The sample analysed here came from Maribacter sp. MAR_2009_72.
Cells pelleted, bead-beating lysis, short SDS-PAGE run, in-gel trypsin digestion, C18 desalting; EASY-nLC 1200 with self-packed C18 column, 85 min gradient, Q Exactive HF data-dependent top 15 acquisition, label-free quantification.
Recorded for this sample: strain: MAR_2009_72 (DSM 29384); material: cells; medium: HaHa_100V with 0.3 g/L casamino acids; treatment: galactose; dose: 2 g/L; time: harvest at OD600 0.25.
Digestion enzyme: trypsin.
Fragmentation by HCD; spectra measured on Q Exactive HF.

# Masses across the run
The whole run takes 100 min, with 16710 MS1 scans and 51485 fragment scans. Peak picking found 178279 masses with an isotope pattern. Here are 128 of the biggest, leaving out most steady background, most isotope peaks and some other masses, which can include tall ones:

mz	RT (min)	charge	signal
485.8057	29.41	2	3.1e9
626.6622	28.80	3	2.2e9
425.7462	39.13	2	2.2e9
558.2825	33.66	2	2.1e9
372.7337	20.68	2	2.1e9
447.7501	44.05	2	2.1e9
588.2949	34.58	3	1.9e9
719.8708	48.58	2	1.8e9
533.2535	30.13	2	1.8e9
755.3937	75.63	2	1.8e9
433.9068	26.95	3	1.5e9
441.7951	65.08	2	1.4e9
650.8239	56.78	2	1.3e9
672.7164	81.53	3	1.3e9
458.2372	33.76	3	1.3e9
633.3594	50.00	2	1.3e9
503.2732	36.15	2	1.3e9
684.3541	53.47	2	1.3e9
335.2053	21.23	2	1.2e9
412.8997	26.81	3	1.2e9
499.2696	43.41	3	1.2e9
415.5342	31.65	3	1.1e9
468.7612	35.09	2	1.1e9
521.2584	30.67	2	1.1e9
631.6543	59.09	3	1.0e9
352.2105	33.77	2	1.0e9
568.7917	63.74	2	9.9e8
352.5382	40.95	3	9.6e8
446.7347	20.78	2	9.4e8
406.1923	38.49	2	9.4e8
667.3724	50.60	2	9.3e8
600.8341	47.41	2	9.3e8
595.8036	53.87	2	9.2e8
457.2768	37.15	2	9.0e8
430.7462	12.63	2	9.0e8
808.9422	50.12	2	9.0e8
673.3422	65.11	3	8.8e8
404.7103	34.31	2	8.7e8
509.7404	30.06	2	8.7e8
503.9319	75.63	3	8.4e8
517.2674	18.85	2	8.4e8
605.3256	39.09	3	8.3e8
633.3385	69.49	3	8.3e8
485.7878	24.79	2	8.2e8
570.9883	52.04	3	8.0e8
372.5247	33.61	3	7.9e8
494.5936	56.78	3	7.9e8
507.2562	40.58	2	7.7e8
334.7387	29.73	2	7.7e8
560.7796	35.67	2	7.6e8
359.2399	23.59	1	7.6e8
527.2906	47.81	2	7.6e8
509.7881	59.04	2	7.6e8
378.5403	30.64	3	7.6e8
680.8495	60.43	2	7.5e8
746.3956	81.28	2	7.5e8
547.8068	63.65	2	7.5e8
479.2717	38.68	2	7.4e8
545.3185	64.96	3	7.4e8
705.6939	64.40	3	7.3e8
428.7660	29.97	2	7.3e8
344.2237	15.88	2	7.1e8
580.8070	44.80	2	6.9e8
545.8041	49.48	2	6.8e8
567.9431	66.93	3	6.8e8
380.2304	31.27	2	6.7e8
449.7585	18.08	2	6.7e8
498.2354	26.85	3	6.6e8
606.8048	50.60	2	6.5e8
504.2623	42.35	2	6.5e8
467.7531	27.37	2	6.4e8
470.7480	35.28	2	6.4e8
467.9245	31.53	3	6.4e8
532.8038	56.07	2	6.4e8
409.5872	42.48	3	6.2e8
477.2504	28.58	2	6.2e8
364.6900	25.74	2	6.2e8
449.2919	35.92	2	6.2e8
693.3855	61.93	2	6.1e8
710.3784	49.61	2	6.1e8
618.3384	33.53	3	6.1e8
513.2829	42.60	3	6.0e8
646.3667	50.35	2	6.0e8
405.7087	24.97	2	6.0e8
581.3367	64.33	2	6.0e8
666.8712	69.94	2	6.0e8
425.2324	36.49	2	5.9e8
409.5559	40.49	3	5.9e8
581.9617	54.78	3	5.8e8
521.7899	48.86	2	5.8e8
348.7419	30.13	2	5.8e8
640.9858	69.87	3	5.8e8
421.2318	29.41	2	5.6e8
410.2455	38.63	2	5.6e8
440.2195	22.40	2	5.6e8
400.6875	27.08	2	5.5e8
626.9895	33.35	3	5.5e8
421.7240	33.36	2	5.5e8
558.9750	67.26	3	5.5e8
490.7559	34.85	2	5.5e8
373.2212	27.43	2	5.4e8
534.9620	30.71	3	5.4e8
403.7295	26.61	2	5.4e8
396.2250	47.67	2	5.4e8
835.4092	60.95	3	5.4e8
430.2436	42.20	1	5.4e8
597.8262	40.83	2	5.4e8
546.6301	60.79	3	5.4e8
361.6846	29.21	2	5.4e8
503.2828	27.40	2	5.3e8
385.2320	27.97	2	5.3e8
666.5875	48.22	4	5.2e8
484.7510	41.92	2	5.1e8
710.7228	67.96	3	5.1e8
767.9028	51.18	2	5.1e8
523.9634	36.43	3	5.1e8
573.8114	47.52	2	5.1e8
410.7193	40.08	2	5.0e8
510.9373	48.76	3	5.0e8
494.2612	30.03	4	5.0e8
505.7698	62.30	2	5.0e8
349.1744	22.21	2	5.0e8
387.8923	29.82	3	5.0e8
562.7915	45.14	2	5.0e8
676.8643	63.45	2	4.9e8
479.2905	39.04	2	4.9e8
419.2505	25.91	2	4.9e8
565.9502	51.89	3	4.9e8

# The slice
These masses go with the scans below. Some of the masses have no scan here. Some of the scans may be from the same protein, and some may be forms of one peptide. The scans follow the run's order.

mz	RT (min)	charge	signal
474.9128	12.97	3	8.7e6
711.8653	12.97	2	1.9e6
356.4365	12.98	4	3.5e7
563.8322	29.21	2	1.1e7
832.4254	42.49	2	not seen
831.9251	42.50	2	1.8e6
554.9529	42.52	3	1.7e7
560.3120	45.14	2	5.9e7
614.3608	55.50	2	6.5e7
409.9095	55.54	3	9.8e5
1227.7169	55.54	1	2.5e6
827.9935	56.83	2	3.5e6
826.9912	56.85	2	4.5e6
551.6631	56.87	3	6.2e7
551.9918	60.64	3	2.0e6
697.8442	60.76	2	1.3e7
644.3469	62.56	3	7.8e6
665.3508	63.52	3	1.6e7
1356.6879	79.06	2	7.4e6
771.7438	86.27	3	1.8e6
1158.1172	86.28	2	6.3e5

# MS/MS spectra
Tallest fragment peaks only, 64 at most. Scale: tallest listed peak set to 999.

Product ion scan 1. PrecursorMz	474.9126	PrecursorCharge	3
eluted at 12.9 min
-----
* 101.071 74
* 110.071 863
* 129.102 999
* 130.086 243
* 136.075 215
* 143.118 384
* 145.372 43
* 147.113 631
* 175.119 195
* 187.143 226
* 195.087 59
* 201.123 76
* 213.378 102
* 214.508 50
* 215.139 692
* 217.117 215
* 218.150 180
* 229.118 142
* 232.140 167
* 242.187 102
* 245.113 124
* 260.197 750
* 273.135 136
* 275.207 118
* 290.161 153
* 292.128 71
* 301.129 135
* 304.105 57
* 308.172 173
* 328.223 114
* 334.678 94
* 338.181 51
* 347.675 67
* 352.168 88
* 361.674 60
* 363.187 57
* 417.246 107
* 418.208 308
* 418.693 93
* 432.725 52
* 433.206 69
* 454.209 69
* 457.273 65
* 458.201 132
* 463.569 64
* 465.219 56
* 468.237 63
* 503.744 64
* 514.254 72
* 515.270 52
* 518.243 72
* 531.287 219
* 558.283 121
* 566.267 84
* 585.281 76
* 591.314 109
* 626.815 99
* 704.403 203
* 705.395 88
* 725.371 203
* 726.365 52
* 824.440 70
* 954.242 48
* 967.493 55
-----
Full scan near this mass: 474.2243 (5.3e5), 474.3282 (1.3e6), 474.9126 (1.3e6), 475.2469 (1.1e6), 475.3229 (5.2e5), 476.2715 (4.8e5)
Top hit: GIHYQVGHNAQAK, probability 0.99
Peak labels: y1 (147.113), y2 (218.150), y4 (417.246), y5 (531.287), y6 2+ (334.678), y7 (725.371), y7 2+ (363.187), y8 (824.440), y10 2+ (558.283), y11 2+ (626.815), y11 3+ (418.208), b3 (308.172), b9 2+ (503.744), y1-H2O (129.102), y1-NH3 (130.086), y2-NH3 (201.123), y9-NH3 2+ (468.237), b3-H2O (290.161), a2 (143.118), immonium Q (101.071), immonium H (110.071), immonium Y (136.075)

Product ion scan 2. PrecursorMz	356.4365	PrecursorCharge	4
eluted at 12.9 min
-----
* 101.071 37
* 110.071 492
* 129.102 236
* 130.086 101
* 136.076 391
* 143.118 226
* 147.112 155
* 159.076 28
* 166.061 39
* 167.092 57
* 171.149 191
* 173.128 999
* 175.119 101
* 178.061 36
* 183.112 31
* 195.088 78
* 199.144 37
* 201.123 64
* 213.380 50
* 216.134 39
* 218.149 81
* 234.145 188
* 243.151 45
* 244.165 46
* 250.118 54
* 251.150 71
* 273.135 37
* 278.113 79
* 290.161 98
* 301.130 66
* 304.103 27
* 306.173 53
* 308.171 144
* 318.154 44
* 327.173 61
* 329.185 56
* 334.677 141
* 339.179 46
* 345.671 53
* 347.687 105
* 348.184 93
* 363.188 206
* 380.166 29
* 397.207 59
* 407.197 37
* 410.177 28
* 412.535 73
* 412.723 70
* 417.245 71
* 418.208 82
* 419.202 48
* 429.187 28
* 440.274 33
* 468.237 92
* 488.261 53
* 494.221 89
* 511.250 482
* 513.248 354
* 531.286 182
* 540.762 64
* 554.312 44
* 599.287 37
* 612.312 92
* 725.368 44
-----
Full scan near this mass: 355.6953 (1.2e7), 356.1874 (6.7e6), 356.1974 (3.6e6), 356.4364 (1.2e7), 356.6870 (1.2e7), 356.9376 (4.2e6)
Same neutral mass as scan 1, in a different charge state and at about the same time. The peaks in common include scan 1's y1, y2, y4, y5, y6 2+, y7, y7 2+ and y11 3+.
Top hit: GIHYQVGHNAQAK, probability 0.99
Peak labels: y1 (147.112), y2 (218.149), y4 (417.245), y5 (531.286), y6 2+ (334.677), y7 (725.368), y7 2+ (363.188), y8 2+ (412.723), y11 3+ (418.208), b3 (308.171), b5 (599.287), y1-H2O (129.102), y1-NH3 (130.086), y2-NH3 (201.123), y3-NH3 (329.185), y9-NH3 2+ (468.237), b3-H2O (290.161), a2 (143.118), int GHNA (380.166), int HYQ (429.187), immonium Q (101.071), immonium H (110.071), immonium Y (136.076)

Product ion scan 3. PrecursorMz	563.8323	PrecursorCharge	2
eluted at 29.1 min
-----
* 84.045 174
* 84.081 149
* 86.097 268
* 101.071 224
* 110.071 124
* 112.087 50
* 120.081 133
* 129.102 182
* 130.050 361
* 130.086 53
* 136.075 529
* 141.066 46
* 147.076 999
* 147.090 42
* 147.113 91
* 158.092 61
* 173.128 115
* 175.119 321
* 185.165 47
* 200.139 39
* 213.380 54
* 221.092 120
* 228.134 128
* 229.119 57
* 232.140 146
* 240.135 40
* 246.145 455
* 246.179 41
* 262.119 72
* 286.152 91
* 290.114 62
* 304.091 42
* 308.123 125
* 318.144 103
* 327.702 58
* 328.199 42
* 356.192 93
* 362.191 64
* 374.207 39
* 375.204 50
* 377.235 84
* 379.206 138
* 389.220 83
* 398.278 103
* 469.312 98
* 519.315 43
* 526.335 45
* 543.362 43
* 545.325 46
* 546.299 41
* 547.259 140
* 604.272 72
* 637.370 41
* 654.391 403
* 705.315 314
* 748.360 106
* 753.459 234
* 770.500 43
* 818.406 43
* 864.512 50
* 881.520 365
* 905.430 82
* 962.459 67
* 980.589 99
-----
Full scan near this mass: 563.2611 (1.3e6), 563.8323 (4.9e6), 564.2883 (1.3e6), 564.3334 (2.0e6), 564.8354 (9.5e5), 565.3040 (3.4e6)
Top hit: KGIVAGQVQVQ, probability 0.99
Peak labels: y1 (147.076), y2 (246.145), y3 (374.207), b4 (398.278), b5 (469.312), b6 (526.335), b7 (654.391), b7 2+ (327.702), b8 (753.459), b8 2+ (377.235), b9 (881.520), b10 (980.589), y1-NH3 (130.050), y2-H2O (228.134), y2-NH3 (229.119), y3-H2O (356.192), b7-NH3 (637.370), immonium Q-NH3 (84.045), immonium K-NH3 (84.081), immonium L/I (86.097), immonium Q (101.071)

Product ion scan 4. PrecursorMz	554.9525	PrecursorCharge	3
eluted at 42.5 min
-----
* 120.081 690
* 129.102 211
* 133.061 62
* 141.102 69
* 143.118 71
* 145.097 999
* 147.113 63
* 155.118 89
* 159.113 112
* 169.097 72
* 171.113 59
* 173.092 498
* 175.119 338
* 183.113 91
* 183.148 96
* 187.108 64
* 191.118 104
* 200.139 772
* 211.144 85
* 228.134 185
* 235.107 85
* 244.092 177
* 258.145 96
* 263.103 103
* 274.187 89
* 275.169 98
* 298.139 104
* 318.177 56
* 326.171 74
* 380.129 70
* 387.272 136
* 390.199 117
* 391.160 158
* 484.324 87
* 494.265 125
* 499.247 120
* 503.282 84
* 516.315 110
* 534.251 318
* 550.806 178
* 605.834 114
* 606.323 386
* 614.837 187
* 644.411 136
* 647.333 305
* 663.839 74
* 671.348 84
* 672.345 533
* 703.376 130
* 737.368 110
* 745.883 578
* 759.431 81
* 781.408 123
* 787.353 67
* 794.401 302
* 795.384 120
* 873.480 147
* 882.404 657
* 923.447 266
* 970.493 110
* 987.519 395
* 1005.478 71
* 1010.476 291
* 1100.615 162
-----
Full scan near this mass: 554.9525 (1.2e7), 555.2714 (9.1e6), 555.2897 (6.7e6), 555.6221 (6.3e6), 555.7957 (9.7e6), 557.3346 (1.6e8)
Top hit: TAFDQLNNDKEIVR, probability 0.99
Peak labels: y1 (175.119), y2 (274.187), y3 (387.272), y4 (516.315), y5 (644.411), y6 (759.431), y7 (873.480), y8 (987.519), y8 2+ (494.265), y9 (1100.615), y9 2+ (550.806), y10 2+ (614.837), y11 2+ (672.345), y12 2+ (745.883), y13 2+ (781.408), b2 (173.092), y8-NH3 (970.493), y10-H2O 2+ (605.834), y10-NH3 2+ (606.323), y11-NH3 2+ (663.839), y12-NH3 2+ (737.368), a2 (145.097), int LN-CO (200.139), int LN (228.134), int FD-CO (235.107), int DQ (244.092), int KE (258.145), int FD (263.103), int FDQ (391.160), immonium F (120.081)

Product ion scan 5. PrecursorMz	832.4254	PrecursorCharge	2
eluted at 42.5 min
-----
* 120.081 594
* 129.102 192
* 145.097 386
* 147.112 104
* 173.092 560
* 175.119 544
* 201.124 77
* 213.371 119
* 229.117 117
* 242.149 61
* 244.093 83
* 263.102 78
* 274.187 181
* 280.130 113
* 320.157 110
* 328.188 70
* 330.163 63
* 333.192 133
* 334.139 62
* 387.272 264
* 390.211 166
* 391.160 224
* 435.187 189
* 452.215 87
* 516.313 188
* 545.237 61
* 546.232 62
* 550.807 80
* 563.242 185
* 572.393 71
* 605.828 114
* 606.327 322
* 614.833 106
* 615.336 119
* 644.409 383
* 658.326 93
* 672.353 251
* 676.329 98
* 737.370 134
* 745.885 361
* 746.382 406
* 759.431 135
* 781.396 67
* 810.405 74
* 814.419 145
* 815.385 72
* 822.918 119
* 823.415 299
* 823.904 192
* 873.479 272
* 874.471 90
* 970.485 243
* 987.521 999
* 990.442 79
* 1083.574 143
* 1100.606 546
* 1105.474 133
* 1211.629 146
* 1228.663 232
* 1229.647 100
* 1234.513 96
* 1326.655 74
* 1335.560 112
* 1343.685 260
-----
Top hit: TAFDQLNNDKEIVR selected as M+1, probability 0.99
Peak labels: y1 (175.119), y2 (274.187), y3 (387.272), y4 (516.313), y5 (644.409), y6 (759.431), y7 (873.479), y8 (987.521), y9 (1100.606), y9 2+ (550.807), y10 (1228.663), y10 2+ (614.833), y11 (1343.685), y11 2+ (672.353), y12 2+ (745.885), y13 2+ (781.396), b2 (173.092), b3 (320.157), b4 (435.187), b5 (563.242), b6 (676.329), y8-NH3 (970.485), y9-NH3 (1083.574), y10-NH3 (1211.629), y10-H2O 2+ (605.828), y10-NH3 2+ (606.327), y11-NH3 (1326.655), y12-NH3 2+ (737.370), b5-H2O (545.237), b6-H2O (658.326), a2 (145.097), prec-H2O 2+ (822.918), prec-NH3 2+ (823.415), int QL (242.149), int DQ (244.093), int FD (263.102), int AFD (334.139), int FDQ (391.160), immonium F (120.081), y10 2+ M+1 (615.336), y12 2+ M+1 (746.382)

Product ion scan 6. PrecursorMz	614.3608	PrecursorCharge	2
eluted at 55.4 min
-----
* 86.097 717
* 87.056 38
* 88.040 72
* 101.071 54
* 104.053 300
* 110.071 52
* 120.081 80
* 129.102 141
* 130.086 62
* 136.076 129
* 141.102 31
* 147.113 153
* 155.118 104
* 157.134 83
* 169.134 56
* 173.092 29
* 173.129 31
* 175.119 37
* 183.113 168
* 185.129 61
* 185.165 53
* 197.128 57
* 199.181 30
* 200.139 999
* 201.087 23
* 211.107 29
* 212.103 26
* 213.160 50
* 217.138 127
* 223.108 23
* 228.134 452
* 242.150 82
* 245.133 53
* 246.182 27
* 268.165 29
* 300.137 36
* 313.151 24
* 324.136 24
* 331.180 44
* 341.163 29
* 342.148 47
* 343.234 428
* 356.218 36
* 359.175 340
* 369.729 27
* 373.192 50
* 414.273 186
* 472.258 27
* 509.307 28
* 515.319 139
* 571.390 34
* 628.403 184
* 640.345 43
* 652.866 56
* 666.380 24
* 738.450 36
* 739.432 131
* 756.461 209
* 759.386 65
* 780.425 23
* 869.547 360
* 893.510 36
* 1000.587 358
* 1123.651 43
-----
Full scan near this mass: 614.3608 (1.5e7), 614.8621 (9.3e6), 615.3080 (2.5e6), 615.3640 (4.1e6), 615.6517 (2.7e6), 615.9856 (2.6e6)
Top hit: NLMLQLTAPVK, probability 0.99
Peak labels: y1 (147.113), y2 (246.182), y3 (343.234), y4 (414.273), y5 (515.319), y6 (628.403), y7 (756.461), y8 (869.547), y9 (1000.587), b2 (228.134), b3 (359.175), b4 (472.258), y1-H2O (129.102), y1-NH3 (130.086), y7-H2O (738.450), y7-NH3 (739.432), y7-H2O 2+ (369.729), b2-NH3 (211.107), b3-H2O (341.163), b3-NH3 (342.148), a1 (87.056), a2 (200.139), a3 (331.180), int PV-CO (169.134), int TA (173.092), int PV (197.128), int LM-CO (217.138), int LQ (242.150), int LM (245.133), int APV (268.165), int MLQ (373.192), immonium L/I (86.097), immonium Q (101.071), immonium M (104.053)

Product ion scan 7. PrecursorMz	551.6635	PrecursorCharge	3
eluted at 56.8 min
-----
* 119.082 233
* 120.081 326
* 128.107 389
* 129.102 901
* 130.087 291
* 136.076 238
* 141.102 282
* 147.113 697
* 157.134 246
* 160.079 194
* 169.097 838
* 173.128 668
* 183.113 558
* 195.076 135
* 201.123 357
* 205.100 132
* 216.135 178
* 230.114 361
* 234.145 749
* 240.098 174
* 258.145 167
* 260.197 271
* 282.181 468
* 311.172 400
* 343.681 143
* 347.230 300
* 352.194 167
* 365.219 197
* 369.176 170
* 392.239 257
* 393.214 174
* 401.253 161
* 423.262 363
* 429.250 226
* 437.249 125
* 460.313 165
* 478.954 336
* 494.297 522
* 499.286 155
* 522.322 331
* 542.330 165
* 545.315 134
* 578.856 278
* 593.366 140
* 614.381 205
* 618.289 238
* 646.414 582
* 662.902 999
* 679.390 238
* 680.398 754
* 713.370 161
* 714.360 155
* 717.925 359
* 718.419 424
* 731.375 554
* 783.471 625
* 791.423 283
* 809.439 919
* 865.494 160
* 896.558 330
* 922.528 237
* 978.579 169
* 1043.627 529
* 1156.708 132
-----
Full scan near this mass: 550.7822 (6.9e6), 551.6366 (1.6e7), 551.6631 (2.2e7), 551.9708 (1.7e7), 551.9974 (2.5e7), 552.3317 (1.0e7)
Top hit: VTQPAIFLHSVILSK, probability 0.99
Peak labels: y1 (147.113), y2 (234.145), y3 (347.230), y4 (460.313), y6 (646.414), y7 (783.471), y7 2+ (392.239), y8 (896.558), y9 (1043.627), y9 2+ (522.322), y10 (1156.708), y10 2+ (578.856), y11 2+ (614.381), y12 2+ (662.902), b2 (201.123), y1-H2O (129.102), y1-NH3 (130.087), y2-H2O (216.135), y13-H2O 2+ (717.925), y13-NH3 2+ (718.419), b2-H2O (183.113), b3-H2O (311.172), a2 (173.128), int PA-CO (141.102), int PA (169.097), int TQ (230.114), int PAI (282.181), int PAIF (429.250), int LHSV (437.249), int PAIFL (542.330), int PAIFLH (679.390), immonium F (120.081)
Likely co-fragmented peptide: MTKEQLLESVAYLK (3+, m/z 551.64): y2 (260.197), y3 (423.262), y4 (494.297), y5 (593.366), b5 (618.289), y6 (680.398), b6 (731.375), y7 (809.439), y8 (922.528)

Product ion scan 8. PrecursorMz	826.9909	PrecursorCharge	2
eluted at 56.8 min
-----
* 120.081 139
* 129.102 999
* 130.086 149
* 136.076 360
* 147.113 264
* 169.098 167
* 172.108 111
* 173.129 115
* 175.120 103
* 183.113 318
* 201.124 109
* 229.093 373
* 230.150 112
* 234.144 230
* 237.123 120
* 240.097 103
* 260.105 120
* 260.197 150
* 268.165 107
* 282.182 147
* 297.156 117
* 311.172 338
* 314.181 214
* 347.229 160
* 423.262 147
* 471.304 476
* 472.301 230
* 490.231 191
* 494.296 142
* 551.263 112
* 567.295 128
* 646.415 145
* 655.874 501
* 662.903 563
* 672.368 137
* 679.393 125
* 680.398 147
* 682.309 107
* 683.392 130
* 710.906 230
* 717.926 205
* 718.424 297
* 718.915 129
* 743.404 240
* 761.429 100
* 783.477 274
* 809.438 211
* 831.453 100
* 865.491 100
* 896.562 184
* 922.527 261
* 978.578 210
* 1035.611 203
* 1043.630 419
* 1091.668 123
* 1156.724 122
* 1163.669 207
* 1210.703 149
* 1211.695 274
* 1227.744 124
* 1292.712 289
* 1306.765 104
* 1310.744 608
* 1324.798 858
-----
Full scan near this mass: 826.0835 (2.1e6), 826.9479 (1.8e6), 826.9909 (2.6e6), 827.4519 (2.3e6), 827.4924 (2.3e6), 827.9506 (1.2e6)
The same neutral mass as scan 7, at another charge and at about the same time. The peaks in common include scan 7's y2, y3, y6, y7, y8, y9, y10 and y12 2+.
Top hit: VTQPAIFLHSVILSK, probability 0.99
Peak labels: y1 (147.113), y2 (234.144), y3 (347.229), y6 (646.415), y7 (783.477), y8 (896.562), y9 (1043.630), y10 (1156.724), y11 (1227.744), y12 (1324.798), y12 2+ (662.903), b2 (201.124), b12 (1306.765), y1-H2O (129.102), y1-NH3 (130.086), y11-NH3 (1210.703), y13-H2O 2+ (717.926), y13-NH3 2+ (718.424), b2-H2O (183.113), b3-H2O (311.172), a2 (173.129), int PAI (282.182), int QPA (297.156), int PAIFLH (679.393), immonium F (120.081)
Likely co-fragmented peptide: MTKEQLLESVAYLK (2+, m/z 826.95): y2 (260.197), y3 (423.262), b4 (490.231), y4 (494.296), y6 (680.398), y7 (809.438), y8 (922.527), y9 (1035.611), y10 (1163.669), y11 (1292.712)

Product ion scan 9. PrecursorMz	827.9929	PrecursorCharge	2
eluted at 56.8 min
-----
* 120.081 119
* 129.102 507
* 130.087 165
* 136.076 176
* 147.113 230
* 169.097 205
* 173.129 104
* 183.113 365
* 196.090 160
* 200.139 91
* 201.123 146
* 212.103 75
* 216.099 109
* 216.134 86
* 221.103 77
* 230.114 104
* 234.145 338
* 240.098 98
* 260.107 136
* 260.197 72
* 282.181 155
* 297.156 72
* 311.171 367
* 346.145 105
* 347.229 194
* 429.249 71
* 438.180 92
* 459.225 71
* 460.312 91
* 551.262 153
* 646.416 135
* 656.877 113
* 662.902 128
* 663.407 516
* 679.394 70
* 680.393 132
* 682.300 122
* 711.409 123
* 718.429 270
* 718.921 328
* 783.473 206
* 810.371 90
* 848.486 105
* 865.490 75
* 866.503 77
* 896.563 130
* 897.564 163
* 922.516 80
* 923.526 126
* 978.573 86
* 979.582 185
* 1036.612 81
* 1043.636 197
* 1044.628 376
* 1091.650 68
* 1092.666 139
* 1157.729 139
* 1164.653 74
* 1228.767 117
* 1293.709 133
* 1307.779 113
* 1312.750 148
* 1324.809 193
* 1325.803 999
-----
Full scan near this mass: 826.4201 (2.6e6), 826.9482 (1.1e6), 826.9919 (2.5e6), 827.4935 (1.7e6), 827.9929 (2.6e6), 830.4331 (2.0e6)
Top hit: VTQPAIFLHSVILSK selected as M+2, probability 0.99
Peak labels: y1 (147.113), y2 (234.145), y3 (347.229), y4 (460.312), y6 (646.416), y7 (783.473), y8 (896.563), y9 (1043.636), y12 (1324.809), y12 2+ (662.902), b2 (201.123), y1-H2O (129.102), y1-NH3 (130.087), y2-H2O (216.134), y12-NH3 (1307.779), b2-H2O (183.113), b3-H2O (311.171), a2 (173.129), int PAI (282.181), int QPA (297.156), int PAIF (429.249), int PAIFLH (679.394), immonium F (120.081), y12 2+ M+1 (663.407), int PAIFLH M+1 (680.393), y8 M+1 (897.564), y12 M+1 (1325.803)

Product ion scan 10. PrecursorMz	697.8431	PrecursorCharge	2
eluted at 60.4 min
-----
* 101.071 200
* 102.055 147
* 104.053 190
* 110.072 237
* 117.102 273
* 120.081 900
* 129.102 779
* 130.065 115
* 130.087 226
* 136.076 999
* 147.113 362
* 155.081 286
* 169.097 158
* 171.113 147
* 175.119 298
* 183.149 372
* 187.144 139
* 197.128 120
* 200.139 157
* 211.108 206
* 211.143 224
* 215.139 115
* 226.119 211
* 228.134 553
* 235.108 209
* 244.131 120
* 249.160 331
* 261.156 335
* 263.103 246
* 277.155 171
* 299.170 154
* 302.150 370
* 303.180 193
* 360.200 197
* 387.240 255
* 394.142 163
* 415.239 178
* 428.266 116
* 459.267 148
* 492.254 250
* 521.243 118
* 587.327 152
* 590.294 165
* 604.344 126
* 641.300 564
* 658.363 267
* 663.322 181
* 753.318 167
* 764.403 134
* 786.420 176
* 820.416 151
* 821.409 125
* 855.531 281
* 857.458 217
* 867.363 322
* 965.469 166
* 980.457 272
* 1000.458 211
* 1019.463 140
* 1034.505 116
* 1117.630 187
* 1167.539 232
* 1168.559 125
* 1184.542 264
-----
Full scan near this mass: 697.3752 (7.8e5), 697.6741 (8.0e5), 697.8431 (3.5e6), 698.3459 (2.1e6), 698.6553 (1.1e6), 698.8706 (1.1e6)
Top hit: LPGFINTMMENK, probability 0.99
Peak labels: y1 (147.113), y2 (261.156), y4 (521.243), y6 (753.318), y7 (867.363), y8 (980.457), y10 (1184.542), y11 2+ (641.300), b2 (211.143), b4 (415.239), y1-H2O (129.102), y1-NH3 (130.087), y2-NH3 (244.131), y10-NH3 (1167.539), a2 (183.149), a4 (387.240), int PGF (302.150), immonium E (102.055), immonium M (104.053), immonium F (120.081)

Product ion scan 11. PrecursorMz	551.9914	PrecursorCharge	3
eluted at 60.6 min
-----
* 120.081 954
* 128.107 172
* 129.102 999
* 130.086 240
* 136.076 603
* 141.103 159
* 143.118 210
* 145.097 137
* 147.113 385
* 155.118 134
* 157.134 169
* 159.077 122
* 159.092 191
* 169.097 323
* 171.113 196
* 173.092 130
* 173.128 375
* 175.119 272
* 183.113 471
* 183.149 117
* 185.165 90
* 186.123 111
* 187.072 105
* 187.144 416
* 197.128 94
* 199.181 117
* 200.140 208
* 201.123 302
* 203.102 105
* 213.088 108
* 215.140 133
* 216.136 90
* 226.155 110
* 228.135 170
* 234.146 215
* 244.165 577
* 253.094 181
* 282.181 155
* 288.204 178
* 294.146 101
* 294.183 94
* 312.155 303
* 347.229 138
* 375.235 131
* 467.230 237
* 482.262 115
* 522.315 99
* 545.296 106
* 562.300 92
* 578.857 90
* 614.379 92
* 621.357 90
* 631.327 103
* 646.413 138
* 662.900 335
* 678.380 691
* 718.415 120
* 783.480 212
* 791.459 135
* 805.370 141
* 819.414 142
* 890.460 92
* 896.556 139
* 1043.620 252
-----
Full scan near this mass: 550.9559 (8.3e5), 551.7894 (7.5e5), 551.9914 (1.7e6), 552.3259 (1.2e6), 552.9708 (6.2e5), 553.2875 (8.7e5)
Relative to scan 7, the neutral mass is about 0.98 Da heavier. The peaks in common include that scan's y6, y7, y8, y9, y9 2+, y10 2+, y11 2+ and y12 2+.
Top hit: VTQ(deam)PAIFLHSVILSK, probability 0.85; else another sequence or form, probability 0.15
Peak labels: y1 (147.113), y2 (234.146), y3 (347.229), y6 (646.413), y7 (783.480), y8 (896.556), y9 (1043.620), y9 2+ (522.315), y10 2+ (578.857), y11 2+ (614.379), y12 2+ (662.900), b2 (201.123), y1-H2O (129.102), y1-NH3 (130.086), y2-H2O (216.136), y13-H2O 2+ (718.415), b2-H2O (183.113), b3-H2O (312.155), a2 (173.128), int PAI (282.181), immonium F (120.081)

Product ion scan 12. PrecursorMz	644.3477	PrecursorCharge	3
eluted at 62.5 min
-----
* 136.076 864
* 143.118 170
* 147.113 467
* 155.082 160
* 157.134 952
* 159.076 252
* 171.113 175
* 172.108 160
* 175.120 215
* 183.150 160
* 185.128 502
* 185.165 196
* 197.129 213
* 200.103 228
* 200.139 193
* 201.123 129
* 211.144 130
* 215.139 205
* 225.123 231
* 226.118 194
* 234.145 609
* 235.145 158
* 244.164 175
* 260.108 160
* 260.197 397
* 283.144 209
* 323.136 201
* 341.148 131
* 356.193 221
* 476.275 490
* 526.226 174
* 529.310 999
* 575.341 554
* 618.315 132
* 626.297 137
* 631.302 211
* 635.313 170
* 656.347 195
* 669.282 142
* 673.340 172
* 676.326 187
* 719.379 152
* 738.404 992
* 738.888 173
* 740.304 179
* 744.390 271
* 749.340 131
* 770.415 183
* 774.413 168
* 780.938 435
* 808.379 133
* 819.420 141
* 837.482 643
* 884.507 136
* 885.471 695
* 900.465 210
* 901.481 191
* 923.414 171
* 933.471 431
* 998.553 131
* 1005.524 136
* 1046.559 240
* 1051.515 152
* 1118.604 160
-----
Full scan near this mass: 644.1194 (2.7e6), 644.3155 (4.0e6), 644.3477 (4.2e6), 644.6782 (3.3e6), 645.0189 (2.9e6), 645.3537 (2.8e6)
Top hit: ALVDKEYNLFYVSEIK, probability 0.90
Peak labels: y1 (147.113), y2 (260.197), y4 (476.275), y5 (575.341), y6 (738.404), y7 (885.471), y8 (998.553), b2 (185.128), b7 (819.420), b8 (933.471), b9 (1046.559), b12-H2O 2+ (719.379), a2 (157.134), immonium Y (136.076)

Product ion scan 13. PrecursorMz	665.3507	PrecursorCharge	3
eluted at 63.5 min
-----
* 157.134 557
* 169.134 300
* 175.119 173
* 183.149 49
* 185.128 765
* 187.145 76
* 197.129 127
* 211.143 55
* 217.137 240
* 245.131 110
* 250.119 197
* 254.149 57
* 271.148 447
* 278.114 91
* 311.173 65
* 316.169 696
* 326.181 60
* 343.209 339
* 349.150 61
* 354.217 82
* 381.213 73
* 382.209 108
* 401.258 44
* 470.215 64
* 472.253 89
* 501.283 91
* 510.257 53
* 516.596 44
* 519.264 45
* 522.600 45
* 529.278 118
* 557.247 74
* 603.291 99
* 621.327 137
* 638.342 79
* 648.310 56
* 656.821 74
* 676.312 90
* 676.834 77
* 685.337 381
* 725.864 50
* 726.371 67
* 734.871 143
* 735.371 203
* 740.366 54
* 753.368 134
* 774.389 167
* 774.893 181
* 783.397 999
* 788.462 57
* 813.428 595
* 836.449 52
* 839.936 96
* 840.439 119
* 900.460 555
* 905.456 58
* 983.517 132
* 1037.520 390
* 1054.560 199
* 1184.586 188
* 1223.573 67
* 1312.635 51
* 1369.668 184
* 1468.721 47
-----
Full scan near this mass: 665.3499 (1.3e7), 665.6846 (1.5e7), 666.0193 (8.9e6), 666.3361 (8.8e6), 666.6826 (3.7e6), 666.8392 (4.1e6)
Top hit: ALMLPVGGAFHSPLMEPAR, probability 0.99
Peak labels: y1 (175.119), y3 (343.209), y4 (472.253), y5 (603.291), y7 (813.428), y8 (900.460), y9 (1037.520), y9 2+ (519.264), y10 (1184.586), y12 (1312.635), y12 2+ (656.821), y13 (1369.668), y13 2+ (685.337), y14 2+ (734.871), y15 2+ (783.397), y16 2+ (839.936), y17 2+ (905.456), b2 (185.128), b3 (316.169), y3-NH3 (326.181), y9-H2O 2+ (510.257), y12-NH3 2+ (648.310), y14-H2O 2+ (725.864), y15-H2O 2+ (774.389), a2 (157.134), int PV-CO (169.134), int LP-CO (183.149), int PV (197.129), int LP (211.143), int LM-CO (217.137), int LM (245.131), int PVG (254.149), int PVGG (311.173), int PVGGA (382.209), int PVGGAF (529.278), y14-H2O 2+ M+1 (726.371), y14 2+ M+1 (735.371), y15-H2O 2+ M+1 (774.893), y16 2+ M+1 (840.439)

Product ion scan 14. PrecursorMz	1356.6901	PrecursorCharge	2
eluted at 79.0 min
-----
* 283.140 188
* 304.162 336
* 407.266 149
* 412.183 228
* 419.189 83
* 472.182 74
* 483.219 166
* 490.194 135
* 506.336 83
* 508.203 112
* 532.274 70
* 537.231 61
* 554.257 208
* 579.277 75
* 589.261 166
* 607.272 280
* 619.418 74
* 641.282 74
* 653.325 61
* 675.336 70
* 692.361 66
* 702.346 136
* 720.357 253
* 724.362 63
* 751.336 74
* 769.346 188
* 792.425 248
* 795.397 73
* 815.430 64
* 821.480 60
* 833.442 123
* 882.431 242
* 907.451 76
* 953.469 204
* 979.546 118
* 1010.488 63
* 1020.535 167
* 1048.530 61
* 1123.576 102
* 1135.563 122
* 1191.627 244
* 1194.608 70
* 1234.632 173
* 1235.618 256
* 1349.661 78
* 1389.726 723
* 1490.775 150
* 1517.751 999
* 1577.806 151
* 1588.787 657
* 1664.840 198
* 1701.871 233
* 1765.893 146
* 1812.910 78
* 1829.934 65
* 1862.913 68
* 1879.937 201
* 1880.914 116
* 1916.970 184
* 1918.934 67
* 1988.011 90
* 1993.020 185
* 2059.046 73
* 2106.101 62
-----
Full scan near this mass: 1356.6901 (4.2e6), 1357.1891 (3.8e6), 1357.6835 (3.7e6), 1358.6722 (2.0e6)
Top hit: SGFTDVILNTSSTPTPDSASDIVFLK, probability 0.99
Peak labels: y3 (407.266), y4 (506.336), y5 (619.418), y7 (821.480), y9 (979.546), y11 (1191.627), y13 (1389.726), y14 (1490.775), y15 (1577.806), y16 (1664.840), y17 (1765.893), y18 (1879.937), y19 (1993.020), y20 (2106.101), b5 (508.203), b6 (607.272), b7 (720.357), b8 (833.442), b10 (1048.530), b11 (1135.563), y18-NH3 (1862.913), b5-H2O (490.194), b6-H2O (589.261), b7-H2O (702.346), b8-H2O (815.430), a6 (579.277), a7 (692.361), a10 (1020.535)

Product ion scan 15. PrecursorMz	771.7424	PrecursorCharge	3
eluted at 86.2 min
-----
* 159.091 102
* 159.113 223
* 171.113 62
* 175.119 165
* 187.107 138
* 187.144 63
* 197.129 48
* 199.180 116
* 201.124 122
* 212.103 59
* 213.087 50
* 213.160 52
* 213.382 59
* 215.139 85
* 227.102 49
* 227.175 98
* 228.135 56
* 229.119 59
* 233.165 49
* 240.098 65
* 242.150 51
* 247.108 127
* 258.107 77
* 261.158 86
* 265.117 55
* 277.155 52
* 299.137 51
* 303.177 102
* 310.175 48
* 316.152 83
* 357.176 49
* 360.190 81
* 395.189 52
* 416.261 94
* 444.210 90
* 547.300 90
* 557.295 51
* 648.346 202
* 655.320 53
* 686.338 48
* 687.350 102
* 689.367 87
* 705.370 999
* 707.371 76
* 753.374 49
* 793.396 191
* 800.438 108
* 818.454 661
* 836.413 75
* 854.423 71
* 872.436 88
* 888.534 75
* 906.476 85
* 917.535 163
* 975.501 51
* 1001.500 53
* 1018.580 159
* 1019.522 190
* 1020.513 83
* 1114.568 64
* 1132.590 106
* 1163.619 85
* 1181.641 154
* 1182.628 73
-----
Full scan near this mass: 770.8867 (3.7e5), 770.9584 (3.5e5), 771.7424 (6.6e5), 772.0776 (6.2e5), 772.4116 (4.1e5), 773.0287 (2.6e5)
Top hit: SVEQLDSLFIYTVLGTMLGAR, probability 0.99
Peak labels: y1 (175.119), y3 (303.177), y4 (416.261), y5 (547.300), y6 (648.346), y7 (705.370), y8 (818.454), y9 (917.535), y10 (1018.580), y11 (1181.641), b2 (187.107), b3 (316.152), b4 (444.210), b5 (557.295), b8 (872.436), b9 (1019.522), b10 (1132.590), y7-H2O (687.350), y8-H2O (800.438), y11-H2O (1163.619), b8-H2O (854.423), b9-H2O (1001.500), b10-H2O (1114.568), a2 (159.113), int LG (171.113), int SL (201.124), int VL (213.160), int VE (229.119), int LF-CO (233.165), int EQ-H2O (240.098), int QL (242.150), int YT-H2O (247.108), int EQ (258.107), int LF (261.158), int YT (265.117), int IY (277.155), int VEQ (357.176)

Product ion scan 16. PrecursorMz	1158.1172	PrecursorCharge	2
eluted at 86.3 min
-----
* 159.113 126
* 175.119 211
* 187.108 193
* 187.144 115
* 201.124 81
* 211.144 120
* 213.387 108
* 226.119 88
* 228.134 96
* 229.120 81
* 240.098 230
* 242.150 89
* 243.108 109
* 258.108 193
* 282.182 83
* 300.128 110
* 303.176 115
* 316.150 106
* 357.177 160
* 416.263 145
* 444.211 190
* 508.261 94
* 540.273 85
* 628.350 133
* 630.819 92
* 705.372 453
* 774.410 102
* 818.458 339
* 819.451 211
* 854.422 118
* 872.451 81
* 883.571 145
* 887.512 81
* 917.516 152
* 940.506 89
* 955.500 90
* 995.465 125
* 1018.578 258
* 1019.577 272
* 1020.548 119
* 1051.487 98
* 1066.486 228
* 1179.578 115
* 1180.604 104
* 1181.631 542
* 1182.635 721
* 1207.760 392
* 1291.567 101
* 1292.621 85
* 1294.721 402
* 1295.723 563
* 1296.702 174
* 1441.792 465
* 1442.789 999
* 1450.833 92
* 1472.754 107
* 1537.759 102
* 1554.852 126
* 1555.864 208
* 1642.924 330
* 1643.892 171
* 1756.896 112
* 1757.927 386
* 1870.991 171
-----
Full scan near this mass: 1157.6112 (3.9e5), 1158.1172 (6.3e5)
Top hit: SVEQLDSLFIYTVLGTMLGAR selected as M+2, probability 0.99
Peak labels: y1 (175.119), y3 (303.176), y4 (416.263), y7 (705.372), y8 (818.458), y9 (917.516), y10 (1018.578), y11 (1181.631), y12 (1294.721), y13 (1441.792), y14 (1554.852), y16 (1756.896), b2 (187.108), b3 (316.150), b4 (444.211), b8 (872.451), b5-NH3 (540.273), b8-H2O (854.422), a2 (159.113), int LGA (242.150), int VEQ (357.177), y10 M+1 (1019.577), y11 M+1 (1182.635), y12 M+1 (1295.723), y13 M+1 (1442.789), y14 M+1 (1555.864)

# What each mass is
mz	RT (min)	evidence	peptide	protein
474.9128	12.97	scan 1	GIHYQVGHNAQAK	-
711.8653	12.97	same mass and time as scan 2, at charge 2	GIHYQVGHNAQAK	-
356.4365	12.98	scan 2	GIHYQVGHNAQAK	-
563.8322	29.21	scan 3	KGIVAGQVQVQ	-
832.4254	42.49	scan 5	TAFDQLNNDKEIVR selected as M+1	-
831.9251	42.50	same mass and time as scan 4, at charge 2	TAFDQLNNDKEIVR	-
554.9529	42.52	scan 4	TAFDQLNNDKEIVR	-
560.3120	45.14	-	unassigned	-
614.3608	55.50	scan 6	NLMLQLTAPVK	Malonyl CoA-acyl carrier protein transacylase (A0ABY0URV3)
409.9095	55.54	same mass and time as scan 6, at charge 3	NLMLQLTAPVK	Malonyl CoA-acyl carrier protein transacylase (A0ABY0URV3)
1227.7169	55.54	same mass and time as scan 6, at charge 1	NLMLQLTAPVK	Malonyl CoA-acyl carrier protein transacylase (A0ABY0URV3)
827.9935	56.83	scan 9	VTQPAIFLHSVILSK selected as M+2	Malonyl CoA-acyl carrier protein transacylase (A0ABY0URV3)
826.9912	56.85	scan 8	VTQPAIFLHSVILSK	Malonyl CoA-acyl carrier protein transacylase (A0ABY0URV3)
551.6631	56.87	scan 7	VTQPAIFLHSVILSK	Malonyl CoA-acyl carrier protein transacylase (A0ABY0URV3)
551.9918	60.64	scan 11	VTQ(deam)PAIFLHSVILSK	Malonyl CoA-acyl carrier protein transacylase (A0ABY0URV3)
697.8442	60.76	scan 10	LPGFINTMMENK	-
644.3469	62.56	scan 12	ALVDKEYNLFYVSEIK	-
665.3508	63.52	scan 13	ALMLPVGGAFHSPLMEPAR	Malonyl CoA-acyl carrier protein transacylase (A0ABY0URV3)
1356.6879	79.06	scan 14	SGFTDVILNTSSTPTPDSASDIVFLK	-
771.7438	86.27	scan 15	SVEQLDSLFIYTVLGTMLGAR	-
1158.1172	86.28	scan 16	SVEQLDSLFIYTVLGTMLGAR selected as M+2	-

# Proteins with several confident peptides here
- Scans 6, 7, 8, 9, 11 and 13: 3 peptides of Malonyl CoA-acyl carrier protein transacylase (SAMN05192545_2758, A0ABY0URV3, Maribacter dokdonensis). These scans cover residues 59-73, 185-203 and 240-250 of its 295 residues.